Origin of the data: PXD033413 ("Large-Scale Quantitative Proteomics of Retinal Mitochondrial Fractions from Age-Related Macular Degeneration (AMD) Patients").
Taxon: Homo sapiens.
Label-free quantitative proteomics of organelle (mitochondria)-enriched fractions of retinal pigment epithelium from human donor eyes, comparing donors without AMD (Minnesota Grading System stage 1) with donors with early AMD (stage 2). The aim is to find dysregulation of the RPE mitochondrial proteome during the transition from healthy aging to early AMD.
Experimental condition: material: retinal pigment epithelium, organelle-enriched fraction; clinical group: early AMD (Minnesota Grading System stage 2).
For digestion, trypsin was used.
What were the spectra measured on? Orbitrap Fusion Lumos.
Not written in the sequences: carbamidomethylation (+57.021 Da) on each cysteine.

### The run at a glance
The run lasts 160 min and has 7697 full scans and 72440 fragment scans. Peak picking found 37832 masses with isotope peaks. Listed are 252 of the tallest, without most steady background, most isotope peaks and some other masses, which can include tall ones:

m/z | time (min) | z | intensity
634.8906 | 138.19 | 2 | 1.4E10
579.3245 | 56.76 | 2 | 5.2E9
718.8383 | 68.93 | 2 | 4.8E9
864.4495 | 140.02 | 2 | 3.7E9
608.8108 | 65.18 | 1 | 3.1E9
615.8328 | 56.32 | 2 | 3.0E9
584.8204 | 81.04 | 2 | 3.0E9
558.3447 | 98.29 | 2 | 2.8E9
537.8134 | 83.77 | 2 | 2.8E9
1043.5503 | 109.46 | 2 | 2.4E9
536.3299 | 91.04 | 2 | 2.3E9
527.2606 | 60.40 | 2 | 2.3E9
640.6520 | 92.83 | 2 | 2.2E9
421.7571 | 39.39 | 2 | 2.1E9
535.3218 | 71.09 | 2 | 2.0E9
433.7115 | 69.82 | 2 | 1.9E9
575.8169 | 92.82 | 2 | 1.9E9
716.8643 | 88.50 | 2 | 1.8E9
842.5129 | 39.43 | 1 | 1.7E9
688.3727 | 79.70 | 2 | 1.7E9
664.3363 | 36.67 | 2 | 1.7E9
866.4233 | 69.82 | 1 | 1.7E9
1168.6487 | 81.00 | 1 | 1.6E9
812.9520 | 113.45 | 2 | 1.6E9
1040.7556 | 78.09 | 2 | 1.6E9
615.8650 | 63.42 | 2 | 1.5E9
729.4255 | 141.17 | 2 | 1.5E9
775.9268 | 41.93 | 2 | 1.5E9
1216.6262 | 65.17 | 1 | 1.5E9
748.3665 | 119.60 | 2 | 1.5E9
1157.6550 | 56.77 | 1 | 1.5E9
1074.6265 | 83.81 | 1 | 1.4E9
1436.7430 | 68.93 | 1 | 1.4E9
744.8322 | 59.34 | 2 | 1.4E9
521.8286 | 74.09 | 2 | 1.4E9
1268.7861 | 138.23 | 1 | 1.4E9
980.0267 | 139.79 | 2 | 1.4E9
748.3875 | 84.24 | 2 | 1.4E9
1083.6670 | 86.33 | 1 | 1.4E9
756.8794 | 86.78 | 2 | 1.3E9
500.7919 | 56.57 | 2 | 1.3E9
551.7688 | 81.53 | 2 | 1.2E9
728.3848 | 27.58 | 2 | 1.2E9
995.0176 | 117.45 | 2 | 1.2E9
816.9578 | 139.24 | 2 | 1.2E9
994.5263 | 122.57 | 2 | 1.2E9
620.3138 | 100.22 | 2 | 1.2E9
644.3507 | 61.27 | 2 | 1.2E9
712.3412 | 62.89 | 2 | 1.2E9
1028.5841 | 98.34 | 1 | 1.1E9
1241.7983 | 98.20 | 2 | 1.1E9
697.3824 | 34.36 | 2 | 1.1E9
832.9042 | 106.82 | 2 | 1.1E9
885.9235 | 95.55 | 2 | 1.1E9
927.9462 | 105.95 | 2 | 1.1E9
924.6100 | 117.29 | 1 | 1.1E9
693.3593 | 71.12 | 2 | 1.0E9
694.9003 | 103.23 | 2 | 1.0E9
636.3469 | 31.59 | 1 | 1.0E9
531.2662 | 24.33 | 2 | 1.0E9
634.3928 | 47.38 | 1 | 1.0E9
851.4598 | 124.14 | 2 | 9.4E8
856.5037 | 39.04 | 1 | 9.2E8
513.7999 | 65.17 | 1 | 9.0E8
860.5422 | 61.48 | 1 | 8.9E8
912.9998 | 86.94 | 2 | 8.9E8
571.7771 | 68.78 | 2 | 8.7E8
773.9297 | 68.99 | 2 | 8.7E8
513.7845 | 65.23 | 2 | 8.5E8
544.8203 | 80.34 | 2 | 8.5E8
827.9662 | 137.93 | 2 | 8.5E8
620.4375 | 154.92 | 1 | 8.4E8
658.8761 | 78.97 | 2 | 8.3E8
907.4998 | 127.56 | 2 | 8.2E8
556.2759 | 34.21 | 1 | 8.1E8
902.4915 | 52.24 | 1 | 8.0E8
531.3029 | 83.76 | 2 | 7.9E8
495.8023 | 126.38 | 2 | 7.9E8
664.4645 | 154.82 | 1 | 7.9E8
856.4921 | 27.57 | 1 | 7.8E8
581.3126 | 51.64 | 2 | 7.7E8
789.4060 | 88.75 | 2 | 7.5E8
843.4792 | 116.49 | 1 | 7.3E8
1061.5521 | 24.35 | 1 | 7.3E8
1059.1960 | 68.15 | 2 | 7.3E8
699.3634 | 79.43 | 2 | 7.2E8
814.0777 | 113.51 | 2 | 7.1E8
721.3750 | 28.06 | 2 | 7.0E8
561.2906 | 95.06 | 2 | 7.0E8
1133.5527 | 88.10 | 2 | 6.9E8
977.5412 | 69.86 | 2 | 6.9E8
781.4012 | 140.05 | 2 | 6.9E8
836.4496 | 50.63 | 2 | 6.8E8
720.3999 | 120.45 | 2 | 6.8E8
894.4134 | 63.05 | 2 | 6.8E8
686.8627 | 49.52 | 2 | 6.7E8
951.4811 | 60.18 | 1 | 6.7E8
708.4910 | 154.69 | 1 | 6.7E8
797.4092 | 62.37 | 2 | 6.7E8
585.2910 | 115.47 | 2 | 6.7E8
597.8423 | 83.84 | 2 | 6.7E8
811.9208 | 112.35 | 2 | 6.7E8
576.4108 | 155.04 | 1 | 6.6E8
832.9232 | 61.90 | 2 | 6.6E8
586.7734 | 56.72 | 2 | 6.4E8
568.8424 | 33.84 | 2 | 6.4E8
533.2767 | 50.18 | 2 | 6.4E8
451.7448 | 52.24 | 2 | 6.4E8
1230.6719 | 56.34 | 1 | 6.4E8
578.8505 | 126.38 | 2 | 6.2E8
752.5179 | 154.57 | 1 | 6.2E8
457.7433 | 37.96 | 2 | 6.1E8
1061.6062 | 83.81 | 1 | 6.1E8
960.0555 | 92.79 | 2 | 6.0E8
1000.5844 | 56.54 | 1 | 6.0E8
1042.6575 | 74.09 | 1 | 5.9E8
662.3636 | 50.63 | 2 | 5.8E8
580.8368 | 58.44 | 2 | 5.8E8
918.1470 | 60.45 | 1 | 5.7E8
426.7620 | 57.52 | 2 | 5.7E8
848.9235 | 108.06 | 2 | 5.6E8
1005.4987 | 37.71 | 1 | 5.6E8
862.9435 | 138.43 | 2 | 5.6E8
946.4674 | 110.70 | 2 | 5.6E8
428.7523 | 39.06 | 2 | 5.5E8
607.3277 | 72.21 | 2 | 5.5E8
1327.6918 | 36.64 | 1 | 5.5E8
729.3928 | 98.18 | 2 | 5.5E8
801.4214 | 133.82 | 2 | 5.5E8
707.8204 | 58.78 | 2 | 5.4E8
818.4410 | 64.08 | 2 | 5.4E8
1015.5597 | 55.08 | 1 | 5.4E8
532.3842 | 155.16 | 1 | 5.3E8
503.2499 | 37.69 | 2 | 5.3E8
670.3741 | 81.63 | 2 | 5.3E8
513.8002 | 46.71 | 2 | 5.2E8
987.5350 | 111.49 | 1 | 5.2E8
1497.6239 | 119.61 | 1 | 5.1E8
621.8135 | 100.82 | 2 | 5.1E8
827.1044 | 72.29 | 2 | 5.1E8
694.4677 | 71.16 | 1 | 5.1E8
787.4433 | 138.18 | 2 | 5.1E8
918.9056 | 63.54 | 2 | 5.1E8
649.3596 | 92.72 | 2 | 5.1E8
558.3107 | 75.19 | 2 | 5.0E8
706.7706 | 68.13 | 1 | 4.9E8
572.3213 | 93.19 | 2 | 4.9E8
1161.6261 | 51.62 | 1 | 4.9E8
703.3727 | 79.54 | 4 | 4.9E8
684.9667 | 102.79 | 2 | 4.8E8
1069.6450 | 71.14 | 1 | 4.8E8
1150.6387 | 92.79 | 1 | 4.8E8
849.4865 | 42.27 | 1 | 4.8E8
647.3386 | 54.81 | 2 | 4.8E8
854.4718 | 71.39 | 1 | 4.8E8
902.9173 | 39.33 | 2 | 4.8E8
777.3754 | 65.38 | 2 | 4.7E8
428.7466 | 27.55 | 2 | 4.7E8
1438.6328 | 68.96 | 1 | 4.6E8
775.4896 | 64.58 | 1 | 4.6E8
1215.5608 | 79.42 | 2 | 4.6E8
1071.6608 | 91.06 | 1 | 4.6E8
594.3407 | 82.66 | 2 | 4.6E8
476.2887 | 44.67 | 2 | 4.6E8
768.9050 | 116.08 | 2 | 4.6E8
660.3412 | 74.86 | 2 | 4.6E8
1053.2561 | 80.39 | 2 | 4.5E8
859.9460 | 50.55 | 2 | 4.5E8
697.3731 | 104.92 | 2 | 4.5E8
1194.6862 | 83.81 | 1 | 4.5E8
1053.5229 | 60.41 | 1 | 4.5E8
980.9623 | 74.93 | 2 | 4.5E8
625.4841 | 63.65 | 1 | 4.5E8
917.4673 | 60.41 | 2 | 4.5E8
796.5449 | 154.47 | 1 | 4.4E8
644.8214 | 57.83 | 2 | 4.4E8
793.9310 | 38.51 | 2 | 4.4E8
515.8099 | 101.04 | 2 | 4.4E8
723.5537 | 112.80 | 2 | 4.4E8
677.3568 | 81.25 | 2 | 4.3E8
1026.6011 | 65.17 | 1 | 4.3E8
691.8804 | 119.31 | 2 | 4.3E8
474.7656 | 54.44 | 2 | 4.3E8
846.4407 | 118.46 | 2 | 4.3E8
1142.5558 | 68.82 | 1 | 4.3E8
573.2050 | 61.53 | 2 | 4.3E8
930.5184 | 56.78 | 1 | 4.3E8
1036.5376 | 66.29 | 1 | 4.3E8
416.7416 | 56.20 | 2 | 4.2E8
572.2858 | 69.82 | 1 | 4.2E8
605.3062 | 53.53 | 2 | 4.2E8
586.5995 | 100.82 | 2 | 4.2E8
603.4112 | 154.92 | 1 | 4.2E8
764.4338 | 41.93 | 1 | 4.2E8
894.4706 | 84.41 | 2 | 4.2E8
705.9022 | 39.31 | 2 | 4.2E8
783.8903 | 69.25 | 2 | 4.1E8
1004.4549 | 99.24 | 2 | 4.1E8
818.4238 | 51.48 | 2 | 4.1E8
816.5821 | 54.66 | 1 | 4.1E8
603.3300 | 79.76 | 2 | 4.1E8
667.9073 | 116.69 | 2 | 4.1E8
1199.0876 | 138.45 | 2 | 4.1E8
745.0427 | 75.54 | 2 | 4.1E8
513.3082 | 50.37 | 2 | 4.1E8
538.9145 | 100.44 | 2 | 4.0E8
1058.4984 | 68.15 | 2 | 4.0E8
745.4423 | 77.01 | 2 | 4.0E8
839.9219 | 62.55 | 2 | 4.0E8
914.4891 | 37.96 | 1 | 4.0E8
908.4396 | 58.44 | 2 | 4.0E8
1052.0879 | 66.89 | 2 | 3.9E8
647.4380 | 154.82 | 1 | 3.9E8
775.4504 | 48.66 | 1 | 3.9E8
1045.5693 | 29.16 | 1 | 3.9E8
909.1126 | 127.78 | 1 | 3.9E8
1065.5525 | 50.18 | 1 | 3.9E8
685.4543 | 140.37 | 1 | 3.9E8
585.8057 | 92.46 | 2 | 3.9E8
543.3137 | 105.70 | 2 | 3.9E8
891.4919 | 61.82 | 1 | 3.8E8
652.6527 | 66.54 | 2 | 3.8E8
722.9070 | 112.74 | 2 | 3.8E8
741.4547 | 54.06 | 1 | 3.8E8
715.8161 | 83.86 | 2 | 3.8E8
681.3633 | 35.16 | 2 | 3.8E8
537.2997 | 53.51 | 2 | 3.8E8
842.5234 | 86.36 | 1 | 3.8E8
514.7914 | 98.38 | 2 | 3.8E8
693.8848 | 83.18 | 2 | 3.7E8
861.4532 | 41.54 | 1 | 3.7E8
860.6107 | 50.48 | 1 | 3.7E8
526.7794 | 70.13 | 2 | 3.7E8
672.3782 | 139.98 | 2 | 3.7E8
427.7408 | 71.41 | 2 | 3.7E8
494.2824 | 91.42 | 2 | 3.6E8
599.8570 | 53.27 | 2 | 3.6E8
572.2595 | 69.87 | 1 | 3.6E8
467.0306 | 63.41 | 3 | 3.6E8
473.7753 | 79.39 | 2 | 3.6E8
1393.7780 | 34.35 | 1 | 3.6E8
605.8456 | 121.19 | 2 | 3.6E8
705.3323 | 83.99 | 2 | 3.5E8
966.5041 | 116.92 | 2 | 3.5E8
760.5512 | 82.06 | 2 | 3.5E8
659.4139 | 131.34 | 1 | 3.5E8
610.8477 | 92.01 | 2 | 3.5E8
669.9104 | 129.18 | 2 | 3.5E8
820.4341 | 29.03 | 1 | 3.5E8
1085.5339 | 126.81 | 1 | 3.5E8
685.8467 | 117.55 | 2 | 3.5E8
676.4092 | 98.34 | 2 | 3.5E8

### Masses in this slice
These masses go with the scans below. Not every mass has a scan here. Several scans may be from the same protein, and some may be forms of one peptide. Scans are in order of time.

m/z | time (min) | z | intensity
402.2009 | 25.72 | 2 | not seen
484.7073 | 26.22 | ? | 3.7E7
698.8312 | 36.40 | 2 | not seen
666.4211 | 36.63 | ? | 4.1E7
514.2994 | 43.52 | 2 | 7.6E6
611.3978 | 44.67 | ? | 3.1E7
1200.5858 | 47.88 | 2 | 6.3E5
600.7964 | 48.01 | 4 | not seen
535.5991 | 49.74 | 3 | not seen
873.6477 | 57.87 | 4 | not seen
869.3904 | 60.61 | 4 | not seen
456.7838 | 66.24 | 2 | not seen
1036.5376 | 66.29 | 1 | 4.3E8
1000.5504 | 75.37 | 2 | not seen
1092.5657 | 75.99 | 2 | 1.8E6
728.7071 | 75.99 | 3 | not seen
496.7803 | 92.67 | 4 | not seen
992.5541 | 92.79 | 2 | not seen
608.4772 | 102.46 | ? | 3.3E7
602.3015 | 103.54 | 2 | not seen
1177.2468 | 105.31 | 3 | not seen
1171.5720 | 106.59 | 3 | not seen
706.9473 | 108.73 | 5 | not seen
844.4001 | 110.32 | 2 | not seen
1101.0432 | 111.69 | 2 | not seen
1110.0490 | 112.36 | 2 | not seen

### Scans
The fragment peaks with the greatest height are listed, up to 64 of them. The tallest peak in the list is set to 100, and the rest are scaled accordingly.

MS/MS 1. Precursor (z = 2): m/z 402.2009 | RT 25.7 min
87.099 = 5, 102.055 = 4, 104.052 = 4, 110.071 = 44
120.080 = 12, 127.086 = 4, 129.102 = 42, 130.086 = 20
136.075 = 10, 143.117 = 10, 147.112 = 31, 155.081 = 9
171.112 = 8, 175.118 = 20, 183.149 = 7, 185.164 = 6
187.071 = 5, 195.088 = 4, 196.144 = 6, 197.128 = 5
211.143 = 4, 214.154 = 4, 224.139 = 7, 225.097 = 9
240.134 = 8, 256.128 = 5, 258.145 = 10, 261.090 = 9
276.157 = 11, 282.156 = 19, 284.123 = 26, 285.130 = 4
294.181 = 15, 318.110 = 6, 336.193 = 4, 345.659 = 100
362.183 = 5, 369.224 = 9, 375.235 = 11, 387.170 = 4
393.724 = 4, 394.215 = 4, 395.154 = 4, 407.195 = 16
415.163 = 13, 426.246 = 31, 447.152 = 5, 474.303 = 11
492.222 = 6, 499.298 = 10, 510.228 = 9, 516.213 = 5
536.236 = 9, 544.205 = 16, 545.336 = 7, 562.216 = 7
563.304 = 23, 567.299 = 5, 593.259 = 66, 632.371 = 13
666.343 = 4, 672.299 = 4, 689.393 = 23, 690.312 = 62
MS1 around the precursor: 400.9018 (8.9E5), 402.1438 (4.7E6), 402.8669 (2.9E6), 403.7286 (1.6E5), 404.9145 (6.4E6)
Putative IDs:
1. LPGEMEK | almost certain
Source protein: Lysophospholipase-like protein 1 (LYPLAL1, Q5VWZ2)
Assigned peaks: 147.11 (y1+ +K), 276.16 (y2+ +E), 407.20 (y3+ +M), 536.24 (y4+ +E), 593.26 (y5+ +G), 690.31 (y6+ +P), 345.66 (y6++), 211.14 (b2+ +LP), 129.10 (y1-H2O+), 130.09 (y1-NH3+), 258.15 (y2-H2O+), 672.30 (y6-H2O+), 183.15 (a2+), 284.12 (internal PGE), 318.11 (internal GEM), 415.16 (internal PGEM), 447.15 (internal GEME), 544.21 (internal PGEME), 102.06 (immonium E), 104.05 (immonium M)

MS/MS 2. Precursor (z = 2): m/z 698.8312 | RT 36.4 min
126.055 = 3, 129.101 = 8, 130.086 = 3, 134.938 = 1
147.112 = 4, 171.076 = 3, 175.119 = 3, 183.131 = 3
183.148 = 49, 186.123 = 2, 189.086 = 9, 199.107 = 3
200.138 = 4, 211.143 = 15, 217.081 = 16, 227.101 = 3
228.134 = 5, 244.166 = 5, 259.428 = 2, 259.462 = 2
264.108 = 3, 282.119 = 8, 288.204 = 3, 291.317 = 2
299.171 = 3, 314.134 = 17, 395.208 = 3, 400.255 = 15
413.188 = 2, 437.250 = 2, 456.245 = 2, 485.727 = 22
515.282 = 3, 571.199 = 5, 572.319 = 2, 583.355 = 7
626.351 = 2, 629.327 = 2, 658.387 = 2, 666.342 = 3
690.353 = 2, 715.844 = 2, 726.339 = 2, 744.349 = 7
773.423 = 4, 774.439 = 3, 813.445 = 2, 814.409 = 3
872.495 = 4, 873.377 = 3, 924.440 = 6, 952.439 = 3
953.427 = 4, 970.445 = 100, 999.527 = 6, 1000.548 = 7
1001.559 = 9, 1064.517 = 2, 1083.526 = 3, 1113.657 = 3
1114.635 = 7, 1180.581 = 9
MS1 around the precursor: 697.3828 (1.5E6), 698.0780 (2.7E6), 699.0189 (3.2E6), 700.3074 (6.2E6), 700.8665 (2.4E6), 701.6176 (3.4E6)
Putative IDs:
1. SEPIPES(fo)NDGPVK | highly likely
Source protein: Protein disulfide-isomerase A3 (PDIA3, P30101)
Assigned peaks: 147.11 (y1+ +K), 400.26 (y4+ +GPV), 515.28 (y5+ +D), 629.33 (y6+ +N), 744.35 (y7+ +S(fo)), 970.45 (y9+ +PE), 485.73 (y9++), 1083.53 (y10+ +I), 1180.58 (y11+ +P), 217.08 (b2+ +SE), 314.13 (b3+ +P), 129.10 (y1-H2O+), 130.09 (y1-NH3+), 726.34 (y7-H2O+), 952.44 (y9-H2O+), 953.43 (y9-NH3+), 189.09 (a2+), 183.15 (internal PI-CO), 199.11 (internal EP-CO), 211.14 (internal PI), 227.10 (internal EP), 571.20 (internal PES(fo)ND)

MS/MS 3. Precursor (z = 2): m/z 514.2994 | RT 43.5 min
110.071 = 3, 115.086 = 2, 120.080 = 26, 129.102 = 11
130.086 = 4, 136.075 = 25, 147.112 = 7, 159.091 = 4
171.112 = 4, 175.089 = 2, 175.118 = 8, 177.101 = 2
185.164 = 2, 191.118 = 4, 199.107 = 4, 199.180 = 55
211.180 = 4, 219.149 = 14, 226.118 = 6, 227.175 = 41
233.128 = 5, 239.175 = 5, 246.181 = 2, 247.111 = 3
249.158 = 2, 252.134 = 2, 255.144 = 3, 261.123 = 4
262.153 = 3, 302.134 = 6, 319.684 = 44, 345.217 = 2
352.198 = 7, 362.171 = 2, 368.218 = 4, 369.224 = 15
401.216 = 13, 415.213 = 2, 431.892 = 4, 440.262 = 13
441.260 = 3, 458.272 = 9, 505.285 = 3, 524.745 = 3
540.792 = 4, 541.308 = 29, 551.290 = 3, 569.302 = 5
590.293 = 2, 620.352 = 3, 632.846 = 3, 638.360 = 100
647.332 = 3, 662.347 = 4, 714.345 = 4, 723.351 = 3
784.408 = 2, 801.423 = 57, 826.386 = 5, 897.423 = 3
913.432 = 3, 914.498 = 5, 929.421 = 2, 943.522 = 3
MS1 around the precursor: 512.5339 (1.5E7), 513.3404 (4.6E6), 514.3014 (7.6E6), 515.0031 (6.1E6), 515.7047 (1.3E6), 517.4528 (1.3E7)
Putative IDs:
1. IIYPTAPPR | almost certain
Source protein: Lysophospholipase-like protein 1 (LYPLAL1, Q5VWZ2)
Assigned peaks: 175.12 (y1+ +R), 369.22 (y3+ +PP), 440.26 (y4+ +A), 541.31 (y5+ +T), 638.36 (y6+ +P), 319.68 (y6++), 801.42 (y7+ +Y), 401.22 (y7++), 227.18 (b2+ +II), 255.14 (y2-NH3+), 352.20 (y3-NH3+), 262.15 (y5-H2O++), 620.35 (y6-H2O+), 199.18 (a2+), 171.11 (internal PT-CO), 199.11 (internal PT), 233.13 (internal YP-CO), 261.12 (internal YP), 362.17 (internal YPT), 136.08 (immonium Y)

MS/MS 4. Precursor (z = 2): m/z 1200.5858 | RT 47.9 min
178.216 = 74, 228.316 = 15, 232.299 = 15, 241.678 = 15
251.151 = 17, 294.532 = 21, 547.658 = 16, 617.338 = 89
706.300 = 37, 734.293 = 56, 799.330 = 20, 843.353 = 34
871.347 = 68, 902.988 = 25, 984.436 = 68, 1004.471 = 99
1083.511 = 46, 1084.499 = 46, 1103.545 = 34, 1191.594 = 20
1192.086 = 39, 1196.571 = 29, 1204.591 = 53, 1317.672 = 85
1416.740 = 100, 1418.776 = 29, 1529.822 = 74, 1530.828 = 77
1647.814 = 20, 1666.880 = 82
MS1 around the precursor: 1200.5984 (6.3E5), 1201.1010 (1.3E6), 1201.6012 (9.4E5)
Putative IDs:
1. TTACYHHLVLTVGGSADSQNLR | highly likely
Source protein: Regulator of G-protein signaling 9-binding protein (RGS9BP, Q6ZS82)
Assigned peaks: 617.34 (y5+), 1004.47 (y10+), 1103.55 (y11+ +V), 1204.59 (y12+ +T), 1317.67 (y13+ +L), 1416.74 (y14+ +V), 1529.82 (y15+ +L), 1666.88 (y16+ +H), 734.29 (b6+), 871.35 (b7+ +H), 984.44 (b8+ +L), 1083.51 (b9+ +V), 1196.57 (b10+ +L), 706.30 (a6+), 843.35 (a7+), 1191.59 (p-H2O++), 1192.09 (p-NH3++), 251.15 (internal HL), 1530.83 (y15+ M+1)

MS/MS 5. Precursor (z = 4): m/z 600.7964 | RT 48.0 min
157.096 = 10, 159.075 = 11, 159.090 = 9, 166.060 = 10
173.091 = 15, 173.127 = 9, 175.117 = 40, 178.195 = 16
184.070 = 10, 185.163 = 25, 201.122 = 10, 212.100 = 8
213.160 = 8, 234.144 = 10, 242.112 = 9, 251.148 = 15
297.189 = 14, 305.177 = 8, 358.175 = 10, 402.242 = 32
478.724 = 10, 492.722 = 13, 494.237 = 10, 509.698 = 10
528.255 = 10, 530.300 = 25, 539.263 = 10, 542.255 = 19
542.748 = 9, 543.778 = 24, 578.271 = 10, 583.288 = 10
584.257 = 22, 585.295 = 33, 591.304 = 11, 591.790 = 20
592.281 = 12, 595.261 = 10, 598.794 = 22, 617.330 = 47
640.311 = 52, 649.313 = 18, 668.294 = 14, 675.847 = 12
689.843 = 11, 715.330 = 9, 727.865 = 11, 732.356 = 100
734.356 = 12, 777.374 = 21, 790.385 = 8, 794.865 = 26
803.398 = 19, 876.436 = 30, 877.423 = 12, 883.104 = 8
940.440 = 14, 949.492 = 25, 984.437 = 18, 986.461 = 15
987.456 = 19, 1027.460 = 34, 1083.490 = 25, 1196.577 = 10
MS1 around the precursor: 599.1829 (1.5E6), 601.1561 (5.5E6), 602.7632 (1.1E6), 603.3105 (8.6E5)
Same neutral mass as scan 4, in a different charge state and at about the same time. The peaks in common include that scan's b8+, b9+, b10+ and y5+.
Putative IDs:
1. TTACYHHLVLTVGGSADSQNLR | highly likely
Source protein: Regulator of G-protein signaling 9-binding protein (RGS9BP, Q6ZS82)
Assigned peaks: 175.12 (y1+ +R), 402.24 (y3+ +NL), 530.30 (y4+ +Q), 617.33 (y5+ +S), 732.36 (y6+ +D), 803.40 (y7+ +A), 984.44 (b8+), 492.72 (b8++), 1083.49 (b9+ +V), 542.26 (b9++), 1196.58 (b10+ +L), 598.79 (b10++), 649.31 (b11++ +T), 715.33 (y6-NH3+), 358.18 (y6-NH3++), 986.46 (y10-H2O+), 640.31 (b11-H2O++), 689.84 (b12-H2O++), 790.39 (b15-H2O++), 157.10 (internal VG), 159.08 (internal SA), 173.09 (internal TA), 173.13 (internal TV-CO), 185.16 (internal LV-CO), 201.12 (internal TV), 213.16 (internal LV), 251.15 (internal HL)

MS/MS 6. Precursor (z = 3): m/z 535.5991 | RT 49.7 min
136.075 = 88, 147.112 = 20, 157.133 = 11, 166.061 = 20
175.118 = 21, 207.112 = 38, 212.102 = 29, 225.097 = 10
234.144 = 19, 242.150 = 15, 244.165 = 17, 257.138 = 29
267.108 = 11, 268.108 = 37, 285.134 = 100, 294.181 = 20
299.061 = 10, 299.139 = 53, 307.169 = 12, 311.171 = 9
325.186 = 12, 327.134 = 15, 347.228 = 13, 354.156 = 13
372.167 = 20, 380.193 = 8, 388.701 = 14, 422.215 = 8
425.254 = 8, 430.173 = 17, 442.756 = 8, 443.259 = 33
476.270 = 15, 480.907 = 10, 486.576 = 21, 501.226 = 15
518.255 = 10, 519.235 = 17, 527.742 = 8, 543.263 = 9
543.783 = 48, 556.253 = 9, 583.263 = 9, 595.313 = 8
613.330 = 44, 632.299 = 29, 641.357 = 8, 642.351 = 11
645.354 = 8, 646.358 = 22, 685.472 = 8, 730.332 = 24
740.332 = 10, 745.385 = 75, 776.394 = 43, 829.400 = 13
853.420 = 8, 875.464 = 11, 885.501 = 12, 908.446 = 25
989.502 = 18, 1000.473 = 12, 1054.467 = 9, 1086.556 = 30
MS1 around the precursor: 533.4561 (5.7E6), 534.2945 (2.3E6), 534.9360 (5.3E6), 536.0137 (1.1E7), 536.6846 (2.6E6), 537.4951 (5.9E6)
Putative IDs:
1. FHSFPNVYHELSK | almost certain
Source protein: Lysophospholipase-like protein 1 (LYPLAL1, Q5VWZ2)
Assigned peaks: 147.11 (y1+ +K), 234.14 (y2+ +S), 347.23 (y3+ +L), 476.27 (y4+ +E), 613.33 (y5+ +H), 307.17 (y5++), 776.39 (y6+ +Y), 388.70 (y6++), 875.46 (y7+ +V), 989.50 (y8+ +N), 1086.56 (y9+ +P), 543.78 (y9++), 486.58 (y12+++ +HSF), 285.13 (b2+ +FH), 372.17 (b3+ +S), 519.24 (b4+ +F), 730.33 (b6+ +PN), 829.40 (b7+ +V), 354.16 (b3-H2O+), 501.23 (b4-H2O+), 556.25 (b9-H2O++), 257.14 (a2+), 212.10 (internal PN), 225.10 (internal HS), 267.11 (internal HE), 311.17 (internal PNV), 380.19 (internal HEL), 430.17 (internal YHE), 740.33 (internal PNVYHE), 136.08 (immonium Y)
Probable second peptide in the scan: YYLNDLDR, charge 2, m/z 536.26; its peaks: 175.12 (y1+), 327.13 (b2+), 518.26 (y4+), 632.30 (y5+), 745.39 (y6+), 908.45 (y7+)

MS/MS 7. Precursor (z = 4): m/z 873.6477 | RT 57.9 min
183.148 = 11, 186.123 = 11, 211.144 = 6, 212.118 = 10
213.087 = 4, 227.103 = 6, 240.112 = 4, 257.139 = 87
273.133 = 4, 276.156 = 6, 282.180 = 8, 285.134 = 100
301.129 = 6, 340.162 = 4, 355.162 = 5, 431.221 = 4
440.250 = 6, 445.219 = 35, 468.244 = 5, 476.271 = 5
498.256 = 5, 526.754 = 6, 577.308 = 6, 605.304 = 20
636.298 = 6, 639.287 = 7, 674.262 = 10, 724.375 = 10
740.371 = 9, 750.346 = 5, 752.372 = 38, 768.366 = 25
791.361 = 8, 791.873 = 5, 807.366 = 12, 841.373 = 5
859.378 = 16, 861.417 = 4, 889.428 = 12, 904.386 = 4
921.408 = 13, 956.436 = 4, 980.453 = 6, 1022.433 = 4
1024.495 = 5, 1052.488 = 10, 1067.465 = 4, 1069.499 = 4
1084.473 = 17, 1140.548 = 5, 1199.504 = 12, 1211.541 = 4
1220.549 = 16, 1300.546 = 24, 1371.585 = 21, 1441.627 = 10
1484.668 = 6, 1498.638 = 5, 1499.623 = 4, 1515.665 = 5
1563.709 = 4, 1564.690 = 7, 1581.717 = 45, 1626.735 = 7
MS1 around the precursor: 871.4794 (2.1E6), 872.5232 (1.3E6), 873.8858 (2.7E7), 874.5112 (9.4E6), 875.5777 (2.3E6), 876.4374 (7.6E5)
Putative IDs:
1. HFPEAGIHYPDSTTGDGKPLATDYNGNCSLEK | almost certain
Source protein: NADH dehydrogenase [ubiquinone] 1 alpha subcomplex subunit 10, mitochondrial (NDUFA10, O95299)
Assigned peaks: 276.16 (y2+ +EK), 476.27 (y4+ +SL), 636.30 (y5+ +C), 750.35 (y6+ +N), 807.37 (y7+ +G), 921.41 (y8+ +N), 1084.47 (y9+ +Y), 1199.50 (y10+ +D), 1300.55 (y11+ +T), 1371.59 (y12+ +A), 1484.67 (y13+ +L), 1581.72 (y14+ +P), 791.36 (y14++), 1220.55 (y23++), 285.13 (b2+ +HF), 639.29 (b6+), 752.37 (b7+ +I), 889.43 (b8+ +H), 445.22 (b8++), 1052.49 (b9+ +Y), 526.75 (b9++), 904.39 (y8-NH3+), 1563.71 (y14-H2O+), 1564.69 (y14-NH3+), 1211.54 (y23-H2O++), 257.14 (a2+), 724.38 (a7+), 1024.50 (a9+), 183.15 (internal PL-CO), 186.12 (internal GK), 211.14 (internal PL), 213.09 (internal PD), 227.10 (internal PE), 273.13 (internal HY-CO), 282.18 (internal PLA), 301.13 (internal HY), 355.16 (internal PEAG), 468.24 (internal PEAGI), 498.26 (internal PLATD), 605.30 (internal PEAGIH)

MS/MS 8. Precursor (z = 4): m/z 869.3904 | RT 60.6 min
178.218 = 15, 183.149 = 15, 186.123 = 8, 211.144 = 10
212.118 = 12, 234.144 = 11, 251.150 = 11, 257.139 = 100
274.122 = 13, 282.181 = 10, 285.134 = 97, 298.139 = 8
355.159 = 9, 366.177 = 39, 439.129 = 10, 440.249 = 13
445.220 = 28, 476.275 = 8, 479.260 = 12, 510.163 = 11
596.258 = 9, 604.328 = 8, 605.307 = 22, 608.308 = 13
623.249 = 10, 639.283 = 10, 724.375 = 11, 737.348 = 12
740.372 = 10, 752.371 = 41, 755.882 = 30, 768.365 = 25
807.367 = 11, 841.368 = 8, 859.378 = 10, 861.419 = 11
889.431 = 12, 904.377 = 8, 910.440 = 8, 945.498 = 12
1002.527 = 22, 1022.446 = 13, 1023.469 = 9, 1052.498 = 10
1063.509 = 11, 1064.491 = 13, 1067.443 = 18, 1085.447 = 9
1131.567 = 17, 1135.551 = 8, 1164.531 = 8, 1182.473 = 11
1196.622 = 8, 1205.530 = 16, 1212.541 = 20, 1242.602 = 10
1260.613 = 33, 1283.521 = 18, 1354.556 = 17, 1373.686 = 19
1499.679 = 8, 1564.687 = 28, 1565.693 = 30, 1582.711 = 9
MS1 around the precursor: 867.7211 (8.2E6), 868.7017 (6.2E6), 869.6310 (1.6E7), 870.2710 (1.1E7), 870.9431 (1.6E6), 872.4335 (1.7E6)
Putative IDs:
1. HFPEAGIHYPDSTTGDGKPLATDYN(-nh3)GNCSLEK | less likely
Source protein: NADH dehydrogenase [ubiquinone] 1 alpha subcomplex subunit 10, mitochondrial (NDUFA10, O95299), if the peptide is right
Assigned peaks: 476.28 (y4+), 807.37 (y7+ +GNC), 904.38 (y8+ +N(-nh3)), 1067.44 (y9+ +Y), 1182.47 (y10+ +D), 1283.52 (y11+ +T), 1354.56 (y12+ +A), 1564.69 (y14+ +PL), 285.13 (b2+ +HF), 639.28 (b6+), 752.37 (b7+ +I), 889.43 (b8+ +H), 445.22 (b8++), 1052.50 (b9+ +Y), 257.14 (a2+), 724.38 (a7+), 183.15 (internal PL-CO), 186.12 (internal GK), 211.14 (internal PL), 251.15 (internal IH), 282.18 (internal PLA), 298.14 (internal PEA), 355.16 (internal PEAG), 605.31 (internal PEAGIH), 1565.69 (y14+ M+1)

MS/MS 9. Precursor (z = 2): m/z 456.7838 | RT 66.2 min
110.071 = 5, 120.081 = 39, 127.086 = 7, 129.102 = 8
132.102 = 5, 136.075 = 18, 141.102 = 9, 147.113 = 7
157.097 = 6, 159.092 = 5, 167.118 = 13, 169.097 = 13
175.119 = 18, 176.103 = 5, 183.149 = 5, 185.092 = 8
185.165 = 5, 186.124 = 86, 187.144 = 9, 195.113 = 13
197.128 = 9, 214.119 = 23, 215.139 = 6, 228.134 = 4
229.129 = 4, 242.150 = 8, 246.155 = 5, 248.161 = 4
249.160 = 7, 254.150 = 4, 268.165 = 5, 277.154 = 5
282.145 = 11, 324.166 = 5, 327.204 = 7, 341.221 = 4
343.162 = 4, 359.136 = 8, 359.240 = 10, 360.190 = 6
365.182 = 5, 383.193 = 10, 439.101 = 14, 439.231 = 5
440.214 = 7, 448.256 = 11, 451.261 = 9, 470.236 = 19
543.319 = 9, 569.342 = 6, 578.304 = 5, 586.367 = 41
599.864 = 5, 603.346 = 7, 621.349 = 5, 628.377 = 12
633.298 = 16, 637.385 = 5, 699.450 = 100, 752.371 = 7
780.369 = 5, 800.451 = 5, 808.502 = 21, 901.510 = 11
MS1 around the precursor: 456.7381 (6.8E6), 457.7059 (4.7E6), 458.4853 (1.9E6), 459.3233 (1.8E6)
Putative IDs:
1. NVLQVLAR | almost certain
Source protein: Receptor expression-enhancing protein 6 (REEP6, Q96HR9)
Assigned peaks: 175.12 (y1+ +R), 246.16 (y2+ +A), 359.24 (y3+ +L), 586.37 (y5+ +QV), 699.45 (y6+ +L), 214.12 (b2+ +NV), 327.20 (b3+ +L), 229.13 (y2-NH3+), 569.34 (y5-NH3+), 186.12 (a2+), 341.22 (internal VLQ)

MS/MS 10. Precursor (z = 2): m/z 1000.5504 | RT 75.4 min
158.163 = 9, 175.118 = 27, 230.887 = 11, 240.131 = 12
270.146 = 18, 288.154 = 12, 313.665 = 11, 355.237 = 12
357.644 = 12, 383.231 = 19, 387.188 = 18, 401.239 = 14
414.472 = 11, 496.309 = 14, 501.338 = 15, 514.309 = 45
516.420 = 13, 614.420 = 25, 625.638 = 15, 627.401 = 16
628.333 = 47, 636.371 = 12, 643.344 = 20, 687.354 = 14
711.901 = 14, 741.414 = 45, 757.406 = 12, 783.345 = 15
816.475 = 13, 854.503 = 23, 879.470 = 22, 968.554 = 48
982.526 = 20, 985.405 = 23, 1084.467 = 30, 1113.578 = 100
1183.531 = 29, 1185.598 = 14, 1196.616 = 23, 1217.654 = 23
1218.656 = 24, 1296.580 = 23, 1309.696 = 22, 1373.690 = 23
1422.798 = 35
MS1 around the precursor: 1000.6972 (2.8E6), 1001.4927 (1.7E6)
Putative IDs:
1. LSSLIILM(ox)PHHVEPLER | highly likely
Source protein: Serpin H1 (SERPINH1, P50454)
Assigned peaks: 175.12 (y1+ +R), 643.34 (y5+), 879.47 (y7+ +HV), 1113.58 (y9+ +PH), 1373.69 (y11+ +LM(ox)), 687.35 (y11++), 288.15 (b3+ +LSS), 401.24 (b4+ +L), 627.40 (b6+ +II), 1196.62 (y10-CH4SO+), 1309.70 (y11-CH4SO+), 270.15 (b3-H2O+), 383.23 (b4-H2O+), 496.31 (b5-H2O+), 968.55 (p-CH4SO++)

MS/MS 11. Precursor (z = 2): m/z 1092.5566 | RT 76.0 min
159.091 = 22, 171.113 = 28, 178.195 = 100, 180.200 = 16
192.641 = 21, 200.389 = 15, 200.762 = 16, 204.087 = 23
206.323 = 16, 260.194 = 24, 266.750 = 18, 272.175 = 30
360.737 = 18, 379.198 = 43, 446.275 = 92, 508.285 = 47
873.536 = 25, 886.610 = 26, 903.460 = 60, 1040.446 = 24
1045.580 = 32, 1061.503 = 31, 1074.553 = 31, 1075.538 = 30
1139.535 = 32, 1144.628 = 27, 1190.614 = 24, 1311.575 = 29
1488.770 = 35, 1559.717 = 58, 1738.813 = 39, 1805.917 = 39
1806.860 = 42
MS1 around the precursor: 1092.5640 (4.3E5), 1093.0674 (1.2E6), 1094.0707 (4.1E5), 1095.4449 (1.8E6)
Putative IDs:
1. KYSPGYNTEVGDKWIWLK | highly likely
Source protein: NADH dehydrogenase [ubiquinone] 1 alpha subcomplex subunit 10, mitochondrial (NDUFA10, O95299)
Assigned peaks: 260.19 (y2+ +LK), 446.28 (y3+ +W), 873.54 (y6+ +KWI), 1045.58 (y8+ +GD), 1488.77 (y12+), 1805.92 (y15+ +PGY), 903.46 (y15++), 379.20 (b3+ +KYS), 1139.54 (b10+), 1311.58 (b12+ +GD), 1738.81 (b15+ +KWI), 159.09 (immonium W)

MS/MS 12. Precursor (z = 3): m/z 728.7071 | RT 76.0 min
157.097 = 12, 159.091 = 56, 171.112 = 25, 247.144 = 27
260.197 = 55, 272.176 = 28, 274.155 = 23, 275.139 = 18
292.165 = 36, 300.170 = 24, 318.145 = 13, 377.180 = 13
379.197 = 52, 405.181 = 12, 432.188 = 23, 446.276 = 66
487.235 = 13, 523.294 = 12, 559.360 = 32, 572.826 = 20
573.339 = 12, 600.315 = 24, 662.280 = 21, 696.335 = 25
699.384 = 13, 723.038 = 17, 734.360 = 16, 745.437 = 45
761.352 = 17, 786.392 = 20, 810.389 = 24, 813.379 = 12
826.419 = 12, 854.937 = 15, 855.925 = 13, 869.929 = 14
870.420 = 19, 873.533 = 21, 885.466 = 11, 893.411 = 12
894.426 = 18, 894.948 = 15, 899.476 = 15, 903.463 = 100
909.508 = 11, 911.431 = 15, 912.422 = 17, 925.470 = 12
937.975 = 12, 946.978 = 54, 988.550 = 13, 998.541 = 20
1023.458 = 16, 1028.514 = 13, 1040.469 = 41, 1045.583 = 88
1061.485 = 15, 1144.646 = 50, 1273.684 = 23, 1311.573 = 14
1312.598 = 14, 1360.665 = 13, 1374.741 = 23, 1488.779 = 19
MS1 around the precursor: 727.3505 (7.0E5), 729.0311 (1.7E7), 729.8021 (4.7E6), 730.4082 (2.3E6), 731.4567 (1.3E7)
Same neutral mass as scan 11, at another charge and at about the same time. The peaks in common include scan 11's b3+, b12+, y2+, y3+, y6+, y8+, y12+ and y15++.
Putative IDs:
1. KYSPGYNTEVGDKWIWLK | almost certain
Source protein: NADH dehydrogenase [ubiquinone] 1 alpha subcomplex subunit 10, mitochondrial (NDUFA10, O95299)
Assigned peaks: 260.20 (y2+ +LK), 446.28 (y3+ +W), 559.36 (y4+ +I), 745.44 (y5+ +W), 873.53 (y6+ +K), 988.55 (y7+ +D), 1045.58 (y8+ +G), 523.29 (y8++), 1144.65 (y9+ +V), 572.83 (y9++), 1273.68 (y10+ +E), 1374.74 (y11+ +T), 1488.78 (y12+ +N), 826.42 (y13++ +Y), 854.94 (y14++ +G), 903.46 (y15++ +P), 946.98 (y16++ +S), 1028.51 (y17++ +Y), 292.17 (b2+ +KY), 379.20 (b3+ +S), 696.34 (b6+ +PGY), 911.43 (b8+ +NT), 1040.47 (b9+ +E), 1311.57 (b12+ +VGD), 813.38 (b14++ +KW), 869.93 (b15++ +I), 894.95 (y15-NH3++), 937.98 (y16-H2O++), 274.16 (b2-H2O+), 275.14 (b2-NH3+), 893.41 (b8-H2O+), 723.04 (p-NH3+++), 157.10 (internal VG), 272.18 (internal WI-CO), 300.17 (internal WI), 318.15 (internal PGY), 432.19 (internal PGYN), 662.28 (internal PGYNTE), 159.09 (immonium W)

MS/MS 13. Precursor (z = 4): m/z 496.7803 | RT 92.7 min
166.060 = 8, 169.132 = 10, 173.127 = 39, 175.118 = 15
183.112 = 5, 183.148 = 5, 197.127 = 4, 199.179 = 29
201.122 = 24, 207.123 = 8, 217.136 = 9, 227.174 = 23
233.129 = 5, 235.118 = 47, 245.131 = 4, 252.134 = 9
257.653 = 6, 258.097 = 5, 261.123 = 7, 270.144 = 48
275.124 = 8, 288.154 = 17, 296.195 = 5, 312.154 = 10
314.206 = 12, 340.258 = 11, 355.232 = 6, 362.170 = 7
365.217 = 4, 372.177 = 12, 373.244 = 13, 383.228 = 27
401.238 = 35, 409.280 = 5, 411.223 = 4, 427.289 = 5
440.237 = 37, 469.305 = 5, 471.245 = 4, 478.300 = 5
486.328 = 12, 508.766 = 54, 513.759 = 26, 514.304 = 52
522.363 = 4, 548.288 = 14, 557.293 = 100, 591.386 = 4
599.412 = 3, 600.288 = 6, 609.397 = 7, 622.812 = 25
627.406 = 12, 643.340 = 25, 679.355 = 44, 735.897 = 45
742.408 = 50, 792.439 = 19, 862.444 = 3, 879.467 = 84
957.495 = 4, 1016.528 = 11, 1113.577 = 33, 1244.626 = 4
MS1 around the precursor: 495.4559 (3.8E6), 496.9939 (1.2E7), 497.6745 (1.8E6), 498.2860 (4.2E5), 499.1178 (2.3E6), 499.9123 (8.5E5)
Against scan 10, the neutral mass is about 15.99 Da lighter. Recurring here: scan 10's b3+, b4+, b6+, y1+, y5+, y7+ and y9+. Moved by the same mass, divided by the ion's charge: that scan's y11++ to 679.36.
Putative IDs:
1. LSSLIILMPHHVEPLER | almost certain
Source protein: Serpin H1 (SERPINH1, P50454)
Assigned peaks: 175.12 (y1+ +R), 257.65 (y4++ +PLE), 643.34 (y5+ +E), 742.41 (y6+ +V), 879.47 (y7+ +H), 440.24 (y7++), 1016.53 (y8+ +H), 508.77 (y8++), 1113.58 (y9+ +P), 557.29 (y9++), 1244.63 (y10+ +M), 622.81 (y10++), 679.36 (y11++ +L), 792.44 (y13++ +II), 201.12 (b2+ +LS), 288.15 (b3+ +S), 401.24 (b4+ +L), 627.41 (b6+ +II), 862.44 (y7-NH3+), 548.29 (y9-H2O++), 183.11 (b2-H2O+), 270.14 (b3-H2O+), 383.23 (b4-H2O+), 609.40 (b6-H2O+), 173.13 (a2+), 373.24 (a4+), 599.41 (a6+), 199.18 (internal LI-CO), 207.12 (internal PH-CO), 217.14 (internal LM-CO), 227.17 (internal LI), 235.12 (internal PH), 245.13 (internal LM), 275.12 (internal HH), 296.20 (internal SLI-H2O), 314.21 (internal SLI), 340.26 (internal LII), 372.18 (internal PHH), 427.29 (internal SLII), 471.25 (internal PHHV), 600.29 (internal PHHVE)

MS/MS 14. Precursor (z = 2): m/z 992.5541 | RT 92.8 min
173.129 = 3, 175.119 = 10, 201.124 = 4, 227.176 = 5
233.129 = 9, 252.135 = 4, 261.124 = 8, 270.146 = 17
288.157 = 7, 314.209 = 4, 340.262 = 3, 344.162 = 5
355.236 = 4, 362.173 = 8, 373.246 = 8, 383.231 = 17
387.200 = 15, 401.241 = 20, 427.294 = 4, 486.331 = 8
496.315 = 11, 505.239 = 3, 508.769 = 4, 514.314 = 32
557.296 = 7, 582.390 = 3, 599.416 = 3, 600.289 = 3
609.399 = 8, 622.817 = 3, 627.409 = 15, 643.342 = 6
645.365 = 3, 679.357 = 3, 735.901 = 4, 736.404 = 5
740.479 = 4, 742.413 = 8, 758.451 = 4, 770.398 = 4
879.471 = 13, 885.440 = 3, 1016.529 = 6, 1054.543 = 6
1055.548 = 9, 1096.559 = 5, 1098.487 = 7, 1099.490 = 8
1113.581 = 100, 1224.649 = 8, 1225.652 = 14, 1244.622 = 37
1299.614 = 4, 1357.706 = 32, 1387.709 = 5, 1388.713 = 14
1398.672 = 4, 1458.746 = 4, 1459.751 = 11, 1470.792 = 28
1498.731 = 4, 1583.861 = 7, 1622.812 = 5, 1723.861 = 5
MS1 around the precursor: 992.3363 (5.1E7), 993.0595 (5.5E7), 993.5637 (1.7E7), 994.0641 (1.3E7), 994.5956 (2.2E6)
Same neutral mass as scan 13, at another charge and at about the same time. The peaks in common include scan 13's y7+, y8+, y8++, y9+, y9++, y10+, y10++ and y11++.
Putative IDs:
1. LSSLIILMPHHVEPLER | almost certain
Source protein: Serpin H1 (SERPINH1, P50454)
Assigned peaks: 175.12 (y1+ +R), 643.34 (y5+), 742.41 (y6+ +V), 879.47 (y7+ +H), 1016.53 (y8+ +H), 508.77 (y8++), 1113.58 (y9+ +P), 557.30 (y9++), 1244.62 (y10+ +M), 622.82 (y10++), 1357.71 (y11+ +L), 679.36 (y11++), 1583.86 (y13+ +II), 201.12 (b2+ +LS), 288.16 (b3+ +S), 401.24 (b4+ +L), 627.41 (b6+ +II), 1096.56 (y9-NH3+), 270.15 (b3-H2O+), 383.23 (b4-H2O+), 496.32 (b5-H2O+), 609.40 (b6-H2O+), 173.13 (a2+), 373.25 (a4+), 599.42 (a6+), 227.18 (internal LI), 314.21 (internal SLI), 340.26 (internal LII), 427.29 (internal SLII), 600.29 (internal PHHVE)

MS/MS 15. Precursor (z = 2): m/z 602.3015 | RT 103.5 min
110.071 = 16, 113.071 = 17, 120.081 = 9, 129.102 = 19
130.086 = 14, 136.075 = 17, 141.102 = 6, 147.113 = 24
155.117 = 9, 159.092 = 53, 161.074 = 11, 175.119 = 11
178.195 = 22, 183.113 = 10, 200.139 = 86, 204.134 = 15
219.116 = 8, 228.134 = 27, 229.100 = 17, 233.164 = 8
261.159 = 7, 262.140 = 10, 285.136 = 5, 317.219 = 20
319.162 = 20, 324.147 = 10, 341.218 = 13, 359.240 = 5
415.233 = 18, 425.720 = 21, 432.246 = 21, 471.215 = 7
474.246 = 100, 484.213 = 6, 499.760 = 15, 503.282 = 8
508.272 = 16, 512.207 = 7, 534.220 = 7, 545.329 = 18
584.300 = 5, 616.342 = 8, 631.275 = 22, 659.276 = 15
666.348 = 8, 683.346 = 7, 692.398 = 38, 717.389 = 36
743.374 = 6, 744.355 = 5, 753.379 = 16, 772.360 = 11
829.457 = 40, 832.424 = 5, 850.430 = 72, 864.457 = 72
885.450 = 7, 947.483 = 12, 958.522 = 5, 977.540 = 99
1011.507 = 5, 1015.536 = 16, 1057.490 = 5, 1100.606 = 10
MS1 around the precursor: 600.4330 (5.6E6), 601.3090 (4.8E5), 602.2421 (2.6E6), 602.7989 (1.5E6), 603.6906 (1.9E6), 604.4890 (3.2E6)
Putative IDs:
1. GMWHFLLGDK | almost certain
Source protein: NADH dehydrogenase [ubiquinone] 1 alpha subcomplex subunit 10, mitochondrial (NDUFA10, O95299)
Assigned peaks: 147.11 (y1+ +K), 262.14 (y2+ +D), 319.16 (y3+ +G), 432.25 (y4+ +L), 545.33 (y5+ +L), 692.40 (y6+ +F), 829.46 (y7+ +H), 415.23 (y7++), 1015.54 (y8+ +W), 508.27 (y8++), 512.21 (b4+), 659.28 (b5+ +F), 772.36 (b6+ +L), 885.45 (b7+ +L), 1057.49 (b9+ +GD), 129.10 (y1-H2O+), 130.09 (y1-NH3+), 499.76 (y8-NH3++), 161.07 (a2+), 484.21 (a4+), 471.22 (internal WHF), 584.30 (internal WHFL), 110.07 (immonium H), 120.08 (immonium F), 159.09 (immonium W)

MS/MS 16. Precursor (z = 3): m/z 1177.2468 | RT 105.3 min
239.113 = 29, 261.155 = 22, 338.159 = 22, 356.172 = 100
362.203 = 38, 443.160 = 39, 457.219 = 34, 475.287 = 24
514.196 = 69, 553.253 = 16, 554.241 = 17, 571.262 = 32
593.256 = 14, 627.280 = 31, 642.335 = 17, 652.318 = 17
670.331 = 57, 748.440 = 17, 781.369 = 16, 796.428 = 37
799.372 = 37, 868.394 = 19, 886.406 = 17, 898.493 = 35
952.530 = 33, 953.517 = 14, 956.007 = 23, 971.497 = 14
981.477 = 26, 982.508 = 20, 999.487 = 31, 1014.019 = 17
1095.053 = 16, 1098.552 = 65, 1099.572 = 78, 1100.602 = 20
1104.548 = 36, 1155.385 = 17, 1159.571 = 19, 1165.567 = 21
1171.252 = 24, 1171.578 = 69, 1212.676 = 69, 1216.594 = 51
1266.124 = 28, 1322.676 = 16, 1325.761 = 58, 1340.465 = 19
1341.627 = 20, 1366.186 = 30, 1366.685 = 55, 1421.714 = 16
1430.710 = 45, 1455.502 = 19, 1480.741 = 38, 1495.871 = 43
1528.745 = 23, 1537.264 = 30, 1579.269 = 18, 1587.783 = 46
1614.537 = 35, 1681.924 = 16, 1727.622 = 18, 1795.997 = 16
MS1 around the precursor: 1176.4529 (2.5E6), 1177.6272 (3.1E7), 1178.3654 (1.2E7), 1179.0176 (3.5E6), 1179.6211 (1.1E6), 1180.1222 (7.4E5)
Putative IDs:
1. FAHTNVESLVNEYDDNGEGIILFRPSHLTNK | almost certain
Source protein: Protein disulfide-isomerase A3 (PDIA3, P30101)
Assigned peaks: 261.16 (y2+ +NK), 362.20 (y3+ +T), 475.29 (y4+ +L), 796.43 (y7+ +PSH), 952.53 (y8+ +R), 1212.68 (y10+ +LF), 1325.76 (y11+ +I), 1495.87 (y13+ +GI), 748.44 (y13++), 1681.92 (y15+ +GE), 898.49 (y16++ +N), 956.01 (y17++ +D), 1095.05 (y19++ +YD), 1159.57 (y20++ +E), 1216.59 (y21++ +N), 1266.12 (y22++ +V), 1322.68 (y23++ +L), 1366.19 (y24++ +S), 1430.71 (y25++ +E), 1537.26 (y27++ +NV), 1587.78 (y28++ +T), 1104.55 (y29+++ +H), 356.17 (b3+ +FAH), 457.22 (b4+ +T), 571.26 (b5+ +N), 670.33 (b6+ +V), 799.37 (b7+ +E), 886.41 (b8+ +S), 999.49 (b9+ +L), 1098.55 (b10+ +V), 1421.71 (y25-H2O++), 1528.75 (y27-NH3++), 1579.27 (y28-NH3++), 338.16 (b3-H2O+), 553.25 (b5-H2O+), 554.24 (b5-NH3+), 652.32 (b6-H2O+), 781.37 (b7-H2O+), 868.39 (b8-H2O+), 981.48 (b9-H2O+), 642.34 (a6+), 971.50 (a9+), 1171.25 (p-H2O+++), 1171.58 (p-NH3+++), 239.11 (internal HT), 1366.69 (y24++ M+1)

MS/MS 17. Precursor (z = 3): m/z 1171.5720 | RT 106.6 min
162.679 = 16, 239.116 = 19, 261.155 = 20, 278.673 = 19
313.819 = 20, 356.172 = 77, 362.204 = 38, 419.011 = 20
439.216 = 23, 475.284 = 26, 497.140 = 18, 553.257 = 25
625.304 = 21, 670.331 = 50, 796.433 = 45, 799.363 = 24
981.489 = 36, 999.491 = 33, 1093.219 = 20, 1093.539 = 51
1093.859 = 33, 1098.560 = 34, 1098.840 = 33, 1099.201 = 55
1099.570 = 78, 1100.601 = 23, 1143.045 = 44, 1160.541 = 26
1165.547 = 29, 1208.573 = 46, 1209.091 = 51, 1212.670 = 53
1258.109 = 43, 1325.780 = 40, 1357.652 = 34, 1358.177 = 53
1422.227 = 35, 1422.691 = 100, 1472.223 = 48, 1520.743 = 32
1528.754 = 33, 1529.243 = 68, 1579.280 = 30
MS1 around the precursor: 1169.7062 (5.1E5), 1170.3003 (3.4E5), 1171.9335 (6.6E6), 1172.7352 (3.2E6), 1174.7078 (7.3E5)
Putative IDs:
1. FAHTNVESLVNEYDDN(-nh3)GEGIILFRPSHLTNK | less likely
2. FAHTNVESLVN(-nh3)EYDDNGEGIILFRPSHLTNK | less likely
Source protein: Protein disulfide-isomerase A3 (PDIA3, P30101), if the peptide is right
Assigned peaks (first sequence): 261.16 (y2+ +NK), 362.20 (y3+ +T), 475.28 (y4+ +L), 796.43 (y7+ +PSH), 1325.78 (y11+), 1528.75 (y27++), 1579.28 (y28++ +T), 356.17 (b3+ +FAH), 670.33 (b6+ +TNV), 999.49 (b9+ +ESL), 1098.56 (b10+ +V), 553.26 (b5-H2O+), 981.49 (b9-H2O+), 1529.24 (y27++ M+1)

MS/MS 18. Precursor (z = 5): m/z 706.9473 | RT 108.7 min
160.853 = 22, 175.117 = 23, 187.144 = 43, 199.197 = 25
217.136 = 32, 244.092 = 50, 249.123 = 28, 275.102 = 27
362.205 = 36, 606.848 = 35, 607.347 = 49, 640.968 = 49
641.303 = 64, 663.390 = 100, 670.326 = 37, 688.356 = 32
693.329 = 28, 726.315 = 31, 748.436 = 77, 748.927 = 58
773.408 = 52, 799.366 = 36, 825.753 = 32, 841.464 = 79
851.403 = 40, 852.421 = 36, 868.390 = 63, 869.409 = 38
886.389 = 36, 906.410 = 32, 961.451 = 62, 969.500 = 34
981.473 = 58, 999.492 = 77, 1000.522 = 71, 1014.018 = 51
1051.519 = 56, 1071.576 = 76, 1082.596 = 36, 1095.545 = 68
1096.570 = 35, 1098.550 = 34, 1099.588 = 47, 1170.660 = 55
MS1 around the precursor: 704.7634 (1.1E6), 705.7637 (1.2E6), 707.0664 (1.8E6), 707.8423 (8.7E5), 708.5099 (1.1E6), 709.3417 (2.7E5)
Putative IDs:
1. FAHTNVESLVNEYDDN(deam)GEGIILFRPSHLTNK | about even
Source protein: Protein disulfide-isomerase A3 (PDIA3, P30101), if the peptide is right
Assigned peaks: 362.21 (y3+ +TNK), 1099.59 (y9+), 606.85 (y10++ +L), 663.39 (y11++ +I), 748.44 (y13++ +GI), 841.46 (y15++ +GE), 1014.02 (y18++ +DDN(deam)), 1095.55 (y19++ +Y), 670.33 (b6+), 799.37 (b7+ +E), 886.39 (b8+ +S), 999.49 (b9+ +L), 1098.55 (b10+ +V), 868.39 (b8-H2O+), 981.47 (b9-H2O+), 244.09 (internal NE), 607.35 (y10++ M+1)

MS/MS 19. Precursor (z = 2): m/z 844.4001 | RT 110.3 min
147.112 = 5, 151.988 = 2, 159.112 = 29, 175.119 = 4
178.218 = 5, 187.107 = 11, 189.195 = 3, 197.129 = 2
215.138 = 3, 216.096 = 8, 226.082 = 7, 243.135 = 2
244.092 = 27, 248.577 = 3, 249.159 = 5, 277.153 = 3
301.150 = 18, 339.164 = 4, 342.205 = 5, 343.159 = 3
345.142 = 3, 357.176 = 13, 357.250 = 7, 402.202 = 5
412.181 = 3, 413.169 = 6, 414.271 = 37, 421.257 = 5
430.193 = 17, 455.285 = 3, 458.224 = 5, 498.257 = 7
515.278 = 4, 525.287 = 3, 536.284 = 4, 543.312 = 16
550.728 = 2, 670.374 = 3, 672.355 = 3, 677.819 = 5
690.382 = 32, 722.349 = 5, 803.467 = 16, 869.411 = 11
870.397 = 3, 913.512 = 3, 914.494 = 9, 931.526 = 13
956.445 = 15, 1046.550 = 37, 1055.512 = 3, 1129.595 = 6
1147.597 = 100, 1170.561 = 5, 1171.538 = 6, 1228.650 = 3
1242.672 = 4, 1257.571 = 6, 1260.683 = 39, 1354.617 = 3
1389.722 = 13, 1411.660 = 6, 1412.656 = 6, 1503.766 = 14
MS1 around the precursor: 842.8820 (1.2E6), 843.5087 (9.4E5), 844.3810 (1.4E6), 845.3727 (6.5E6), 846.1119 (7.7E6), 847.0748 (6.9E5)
Putative IDs:
1. LYGPSS(fo)VSFADDFVR | less likely
2. LYGPS(fo)SVSFADDFVR | less likely
Source protein: Serpin H1 (SERPINH1, P50454), if the peptide is right
Assigned peaks (first sequence): 175.12 (y1+ +R), 421.26 (y3+ +FV), 536.28 (y4+ +D), 722.35 (y6+ +AD), 869.41 (y7+ +F), 956.45 (y8+ +S), 1055.51 (y9+ +V), 1170.56 (y10+ +S(fo)), 1257.57 (y11+ +S), 1354.62 (y12+ +P), 677.82 (y12++), 1411.66 (y13+ +G), 277.15 (b2+ +LY), 249.16 (a2+), 1412.66 (y13+ M+1)

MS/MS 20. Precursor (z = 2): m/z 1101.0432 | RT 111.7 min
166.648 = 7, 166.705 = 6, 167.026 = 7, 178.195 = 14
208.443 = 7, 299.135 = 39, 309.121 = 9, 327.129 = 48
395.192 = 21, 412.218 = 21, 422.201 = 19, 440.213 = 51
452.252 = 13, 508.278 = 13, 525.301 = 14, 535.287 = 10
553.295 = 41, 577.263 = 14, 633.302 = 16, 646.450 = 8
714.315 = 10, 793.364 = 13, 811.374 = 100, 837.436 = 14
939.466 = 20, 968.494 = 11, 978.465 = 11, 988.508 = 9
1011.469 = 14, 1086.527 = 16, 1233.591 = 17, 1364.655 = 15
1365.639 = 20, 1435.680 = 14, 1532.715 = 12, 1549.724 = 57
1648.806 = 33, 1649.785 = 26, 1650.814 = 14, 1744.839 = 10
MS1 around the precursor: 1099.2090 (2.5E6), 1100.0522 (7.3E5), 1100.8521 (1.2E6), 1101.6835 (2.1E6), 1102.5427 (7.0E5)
Putative IDs:
1. TD(-h2o)GALLVNAMFFKPHWDEK | more likely than not
2. T(-h2o)DGALLVNAMFFKPHWDEK | less likely
Source protein: Serpin H1 (SERPINH1, P50454)
Assigned peaks (first sequence): 577.26 (y4+), 714.32 (y5+ +H), 811.37 (y6+ +P), 939.47 (y7+ +K), 1086.53 (y8+ +F), 1233.59 (y9+ +F), 1364.66 (y10+ +M), 1435.68 (y11+ +A), 1549.72 (y12+ +N), 1648.81 (y13+ +V), 327.13 (b4+), 440.21 (b5+ +L), 553.30 (b6+ +L), 837.44 (b9+ +VNA), 968.49 (b10+ +M), 793.36 (y6-H2O+), 1532.72 (y12-NH3+), 1744.84 (y14-NH3+), 309.12 (b4-H2O+), 422.20 (b5-H2O+), 535.29 (b6-H2O+), 299.14 (a4+), 412.22 (a5+), 525.30 (a6+)

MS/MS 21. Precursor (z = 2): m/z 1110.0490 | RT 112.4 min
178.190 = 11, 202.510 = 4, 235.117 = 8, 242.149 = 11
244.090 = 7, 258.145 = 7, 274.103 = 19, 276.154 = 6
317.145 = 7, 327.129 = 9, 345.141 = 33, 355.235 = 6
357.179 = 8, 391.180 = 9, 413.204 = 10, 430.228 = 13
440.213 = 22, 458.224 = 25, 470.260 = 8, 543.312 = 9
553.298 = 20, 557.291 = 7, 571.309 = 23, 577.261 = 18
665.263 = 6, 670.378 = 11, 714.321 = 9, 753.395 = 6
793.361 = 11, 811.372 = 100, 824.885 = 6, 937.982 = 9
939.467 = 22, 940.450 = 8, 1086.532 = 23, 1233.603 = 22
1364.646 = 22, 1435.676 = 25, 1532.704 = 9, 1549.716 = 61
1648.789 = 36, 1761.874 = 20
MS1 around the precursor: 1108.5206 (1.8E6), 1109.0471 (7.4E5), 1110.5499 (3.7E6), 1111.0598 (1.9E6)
Putative IDs:
1. TDGALLVNAMFFKPHWDEK | almost certain
Source protein: Serpin H1 (SERPINH1, P50454)
Assigned peaks: 276.15 (y2+ +EK), 391.18 (y3+ +D), 577.26 (y4+ +W), 714.32 (y5+ +H), 811.37 (y6+ +P), 939.47 (y7+ +K), 1086.53 (y8+ +F), 1233.60 (y9+ +F), 1364.65 (y10+ +M), 1435.68 (y11+ +A), 1549.72 (y12+ +N), 1648.79 (y13+ +V), 1761.87 (y14+ +L), 937.98 (y15++ +L), 274.10 (b3+ +TDG), 345.14 (b4+ +A), 458.22 (b5+ +L), 571.31 (b6+ +L), 670.38 (b7+ +V), 753.40 (b14++), 258.15 (y2-H2O+), 793.36 (y6-H2O+), 1532.70 (y12-NH3+), 327.13 (b4-H2O+), 440.21 (b5-H2O+), 553.30 (b6-H2O+), 317.15 (a4+), 430.23 (a5+), 543.31 (a6+), 235.12 (internal PH), 242.15 (internal GAL), 244.09 (internal DGA), 355.24 (internal GALL), 357.18 (internal DGAL), 665.26 (internal PHWDE)

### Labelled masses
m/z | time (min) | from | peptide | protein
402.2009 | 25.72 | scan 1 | LPGEMEK | LYPLAL1
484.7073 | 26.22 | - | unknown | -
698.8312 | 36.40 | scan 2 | SEPIPES(fo)NDGPVK | PDIA3
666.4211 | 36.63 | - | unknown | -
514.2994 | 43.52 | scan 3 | IIYPTAPPR | LYPLAL1
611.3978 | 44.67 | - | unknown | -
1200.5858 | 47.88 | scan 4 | TTACYHHLVLTVGGSADSQNLR | RGS9BP
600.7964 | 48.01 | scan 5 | TTACYHHLVLTVGGSADSQNLR | RGS9BP
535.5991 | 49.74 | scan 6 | FHSFPNVYHELSK | LYPLAL1
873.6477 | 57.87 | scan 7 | HFPEAGIHYPDSTTGDGKPLATDYNGNCSLEK | NDUFA10
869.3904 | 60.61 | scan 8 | HFPEAGIHYPDSTTGDGKPLATDYN(-nh3)GNCSLEK (only a guess) | NDUFA10, if the peptide is right
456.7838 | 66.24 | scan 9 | NVLQVLAR | REEP6
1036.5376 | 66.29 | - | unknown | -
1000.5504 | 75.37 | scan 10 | LSSLIILM(ox)PHHVEPLER | SERPINH1
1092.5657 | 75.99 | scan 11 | KYSPGYNTEVGDKWIWLK | NDUFA10
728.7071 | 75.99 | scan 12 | KYSPGYNTEVGDKWIWLK | NDUFA10
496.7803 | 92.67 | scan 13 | LSSLIILMPHHVEPLER | SERPINH1
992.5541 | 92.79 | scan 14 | LSSLIILMPHHVEPLER | SERPINH1
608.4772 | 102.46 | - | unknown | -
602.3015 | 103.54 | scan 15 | GMWHFLLGDK | NDUFA10
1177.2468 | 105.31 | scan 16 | FAHTNVESLVNEYDDNGEGIILFRPSHLTNK | PDIA3
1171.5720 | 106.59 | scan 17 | FAHTNVESLVNEYDDN(-nh3)GEGIILFRPSHLTNK (only a guess) | PDIA3, if the peptide is right
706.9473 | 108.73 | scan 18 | FAHTNVESLVNEYDDN(deam)GEGIILFRPSHLTNK (only a guess) | PDIA3, if the peptide is right
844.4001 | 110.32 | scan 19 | LYGPSS(fo)VSFADDFVR (only a guess) | SERPINH1, if the peptide is right
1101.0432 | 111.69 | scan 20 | TD(-h2o)GALLVNAMFFKPHWDEK (site uncertain) | SERPINH1
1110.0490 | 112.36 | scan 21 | TDGALLVNAMFFKPHWDEK | SERPINH1

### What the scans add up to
- Scans 1, 3 and 6: 3 peptides of Lysophospholipase-like protein 1 (LYPLAL1, Q5VWZ2). These scans cover residues 56-64, 203-215 and 229-235 of its 237 residues.
- Scans 2 and 16: 2 peptides of Protein disulfide-isomerase A3 (PDIA3, P30101). These scans cover residues 184-214 and 367-379 of its 505 residues. Scans 17 and 18 may belong here too.
- Scans 7, 11, 12 and 15: 3 peptides of NADH dehydrogenase [ubiquinone] 1 alpha subcomplex subunit 10, mitochondrial (NDUFA10, O95299). These scans cover residues 39-48, 85-116 and 338-355 of its 355 residues. Scan 8 may belong here too.
- Scans 10, 13, 14, 20 and 21: 2 peptides of Serpin H1 (SERPINH1, P50454). These scans cover residues 195-213 and 264-280 of its 418 residues. Scan 19 may belong here too.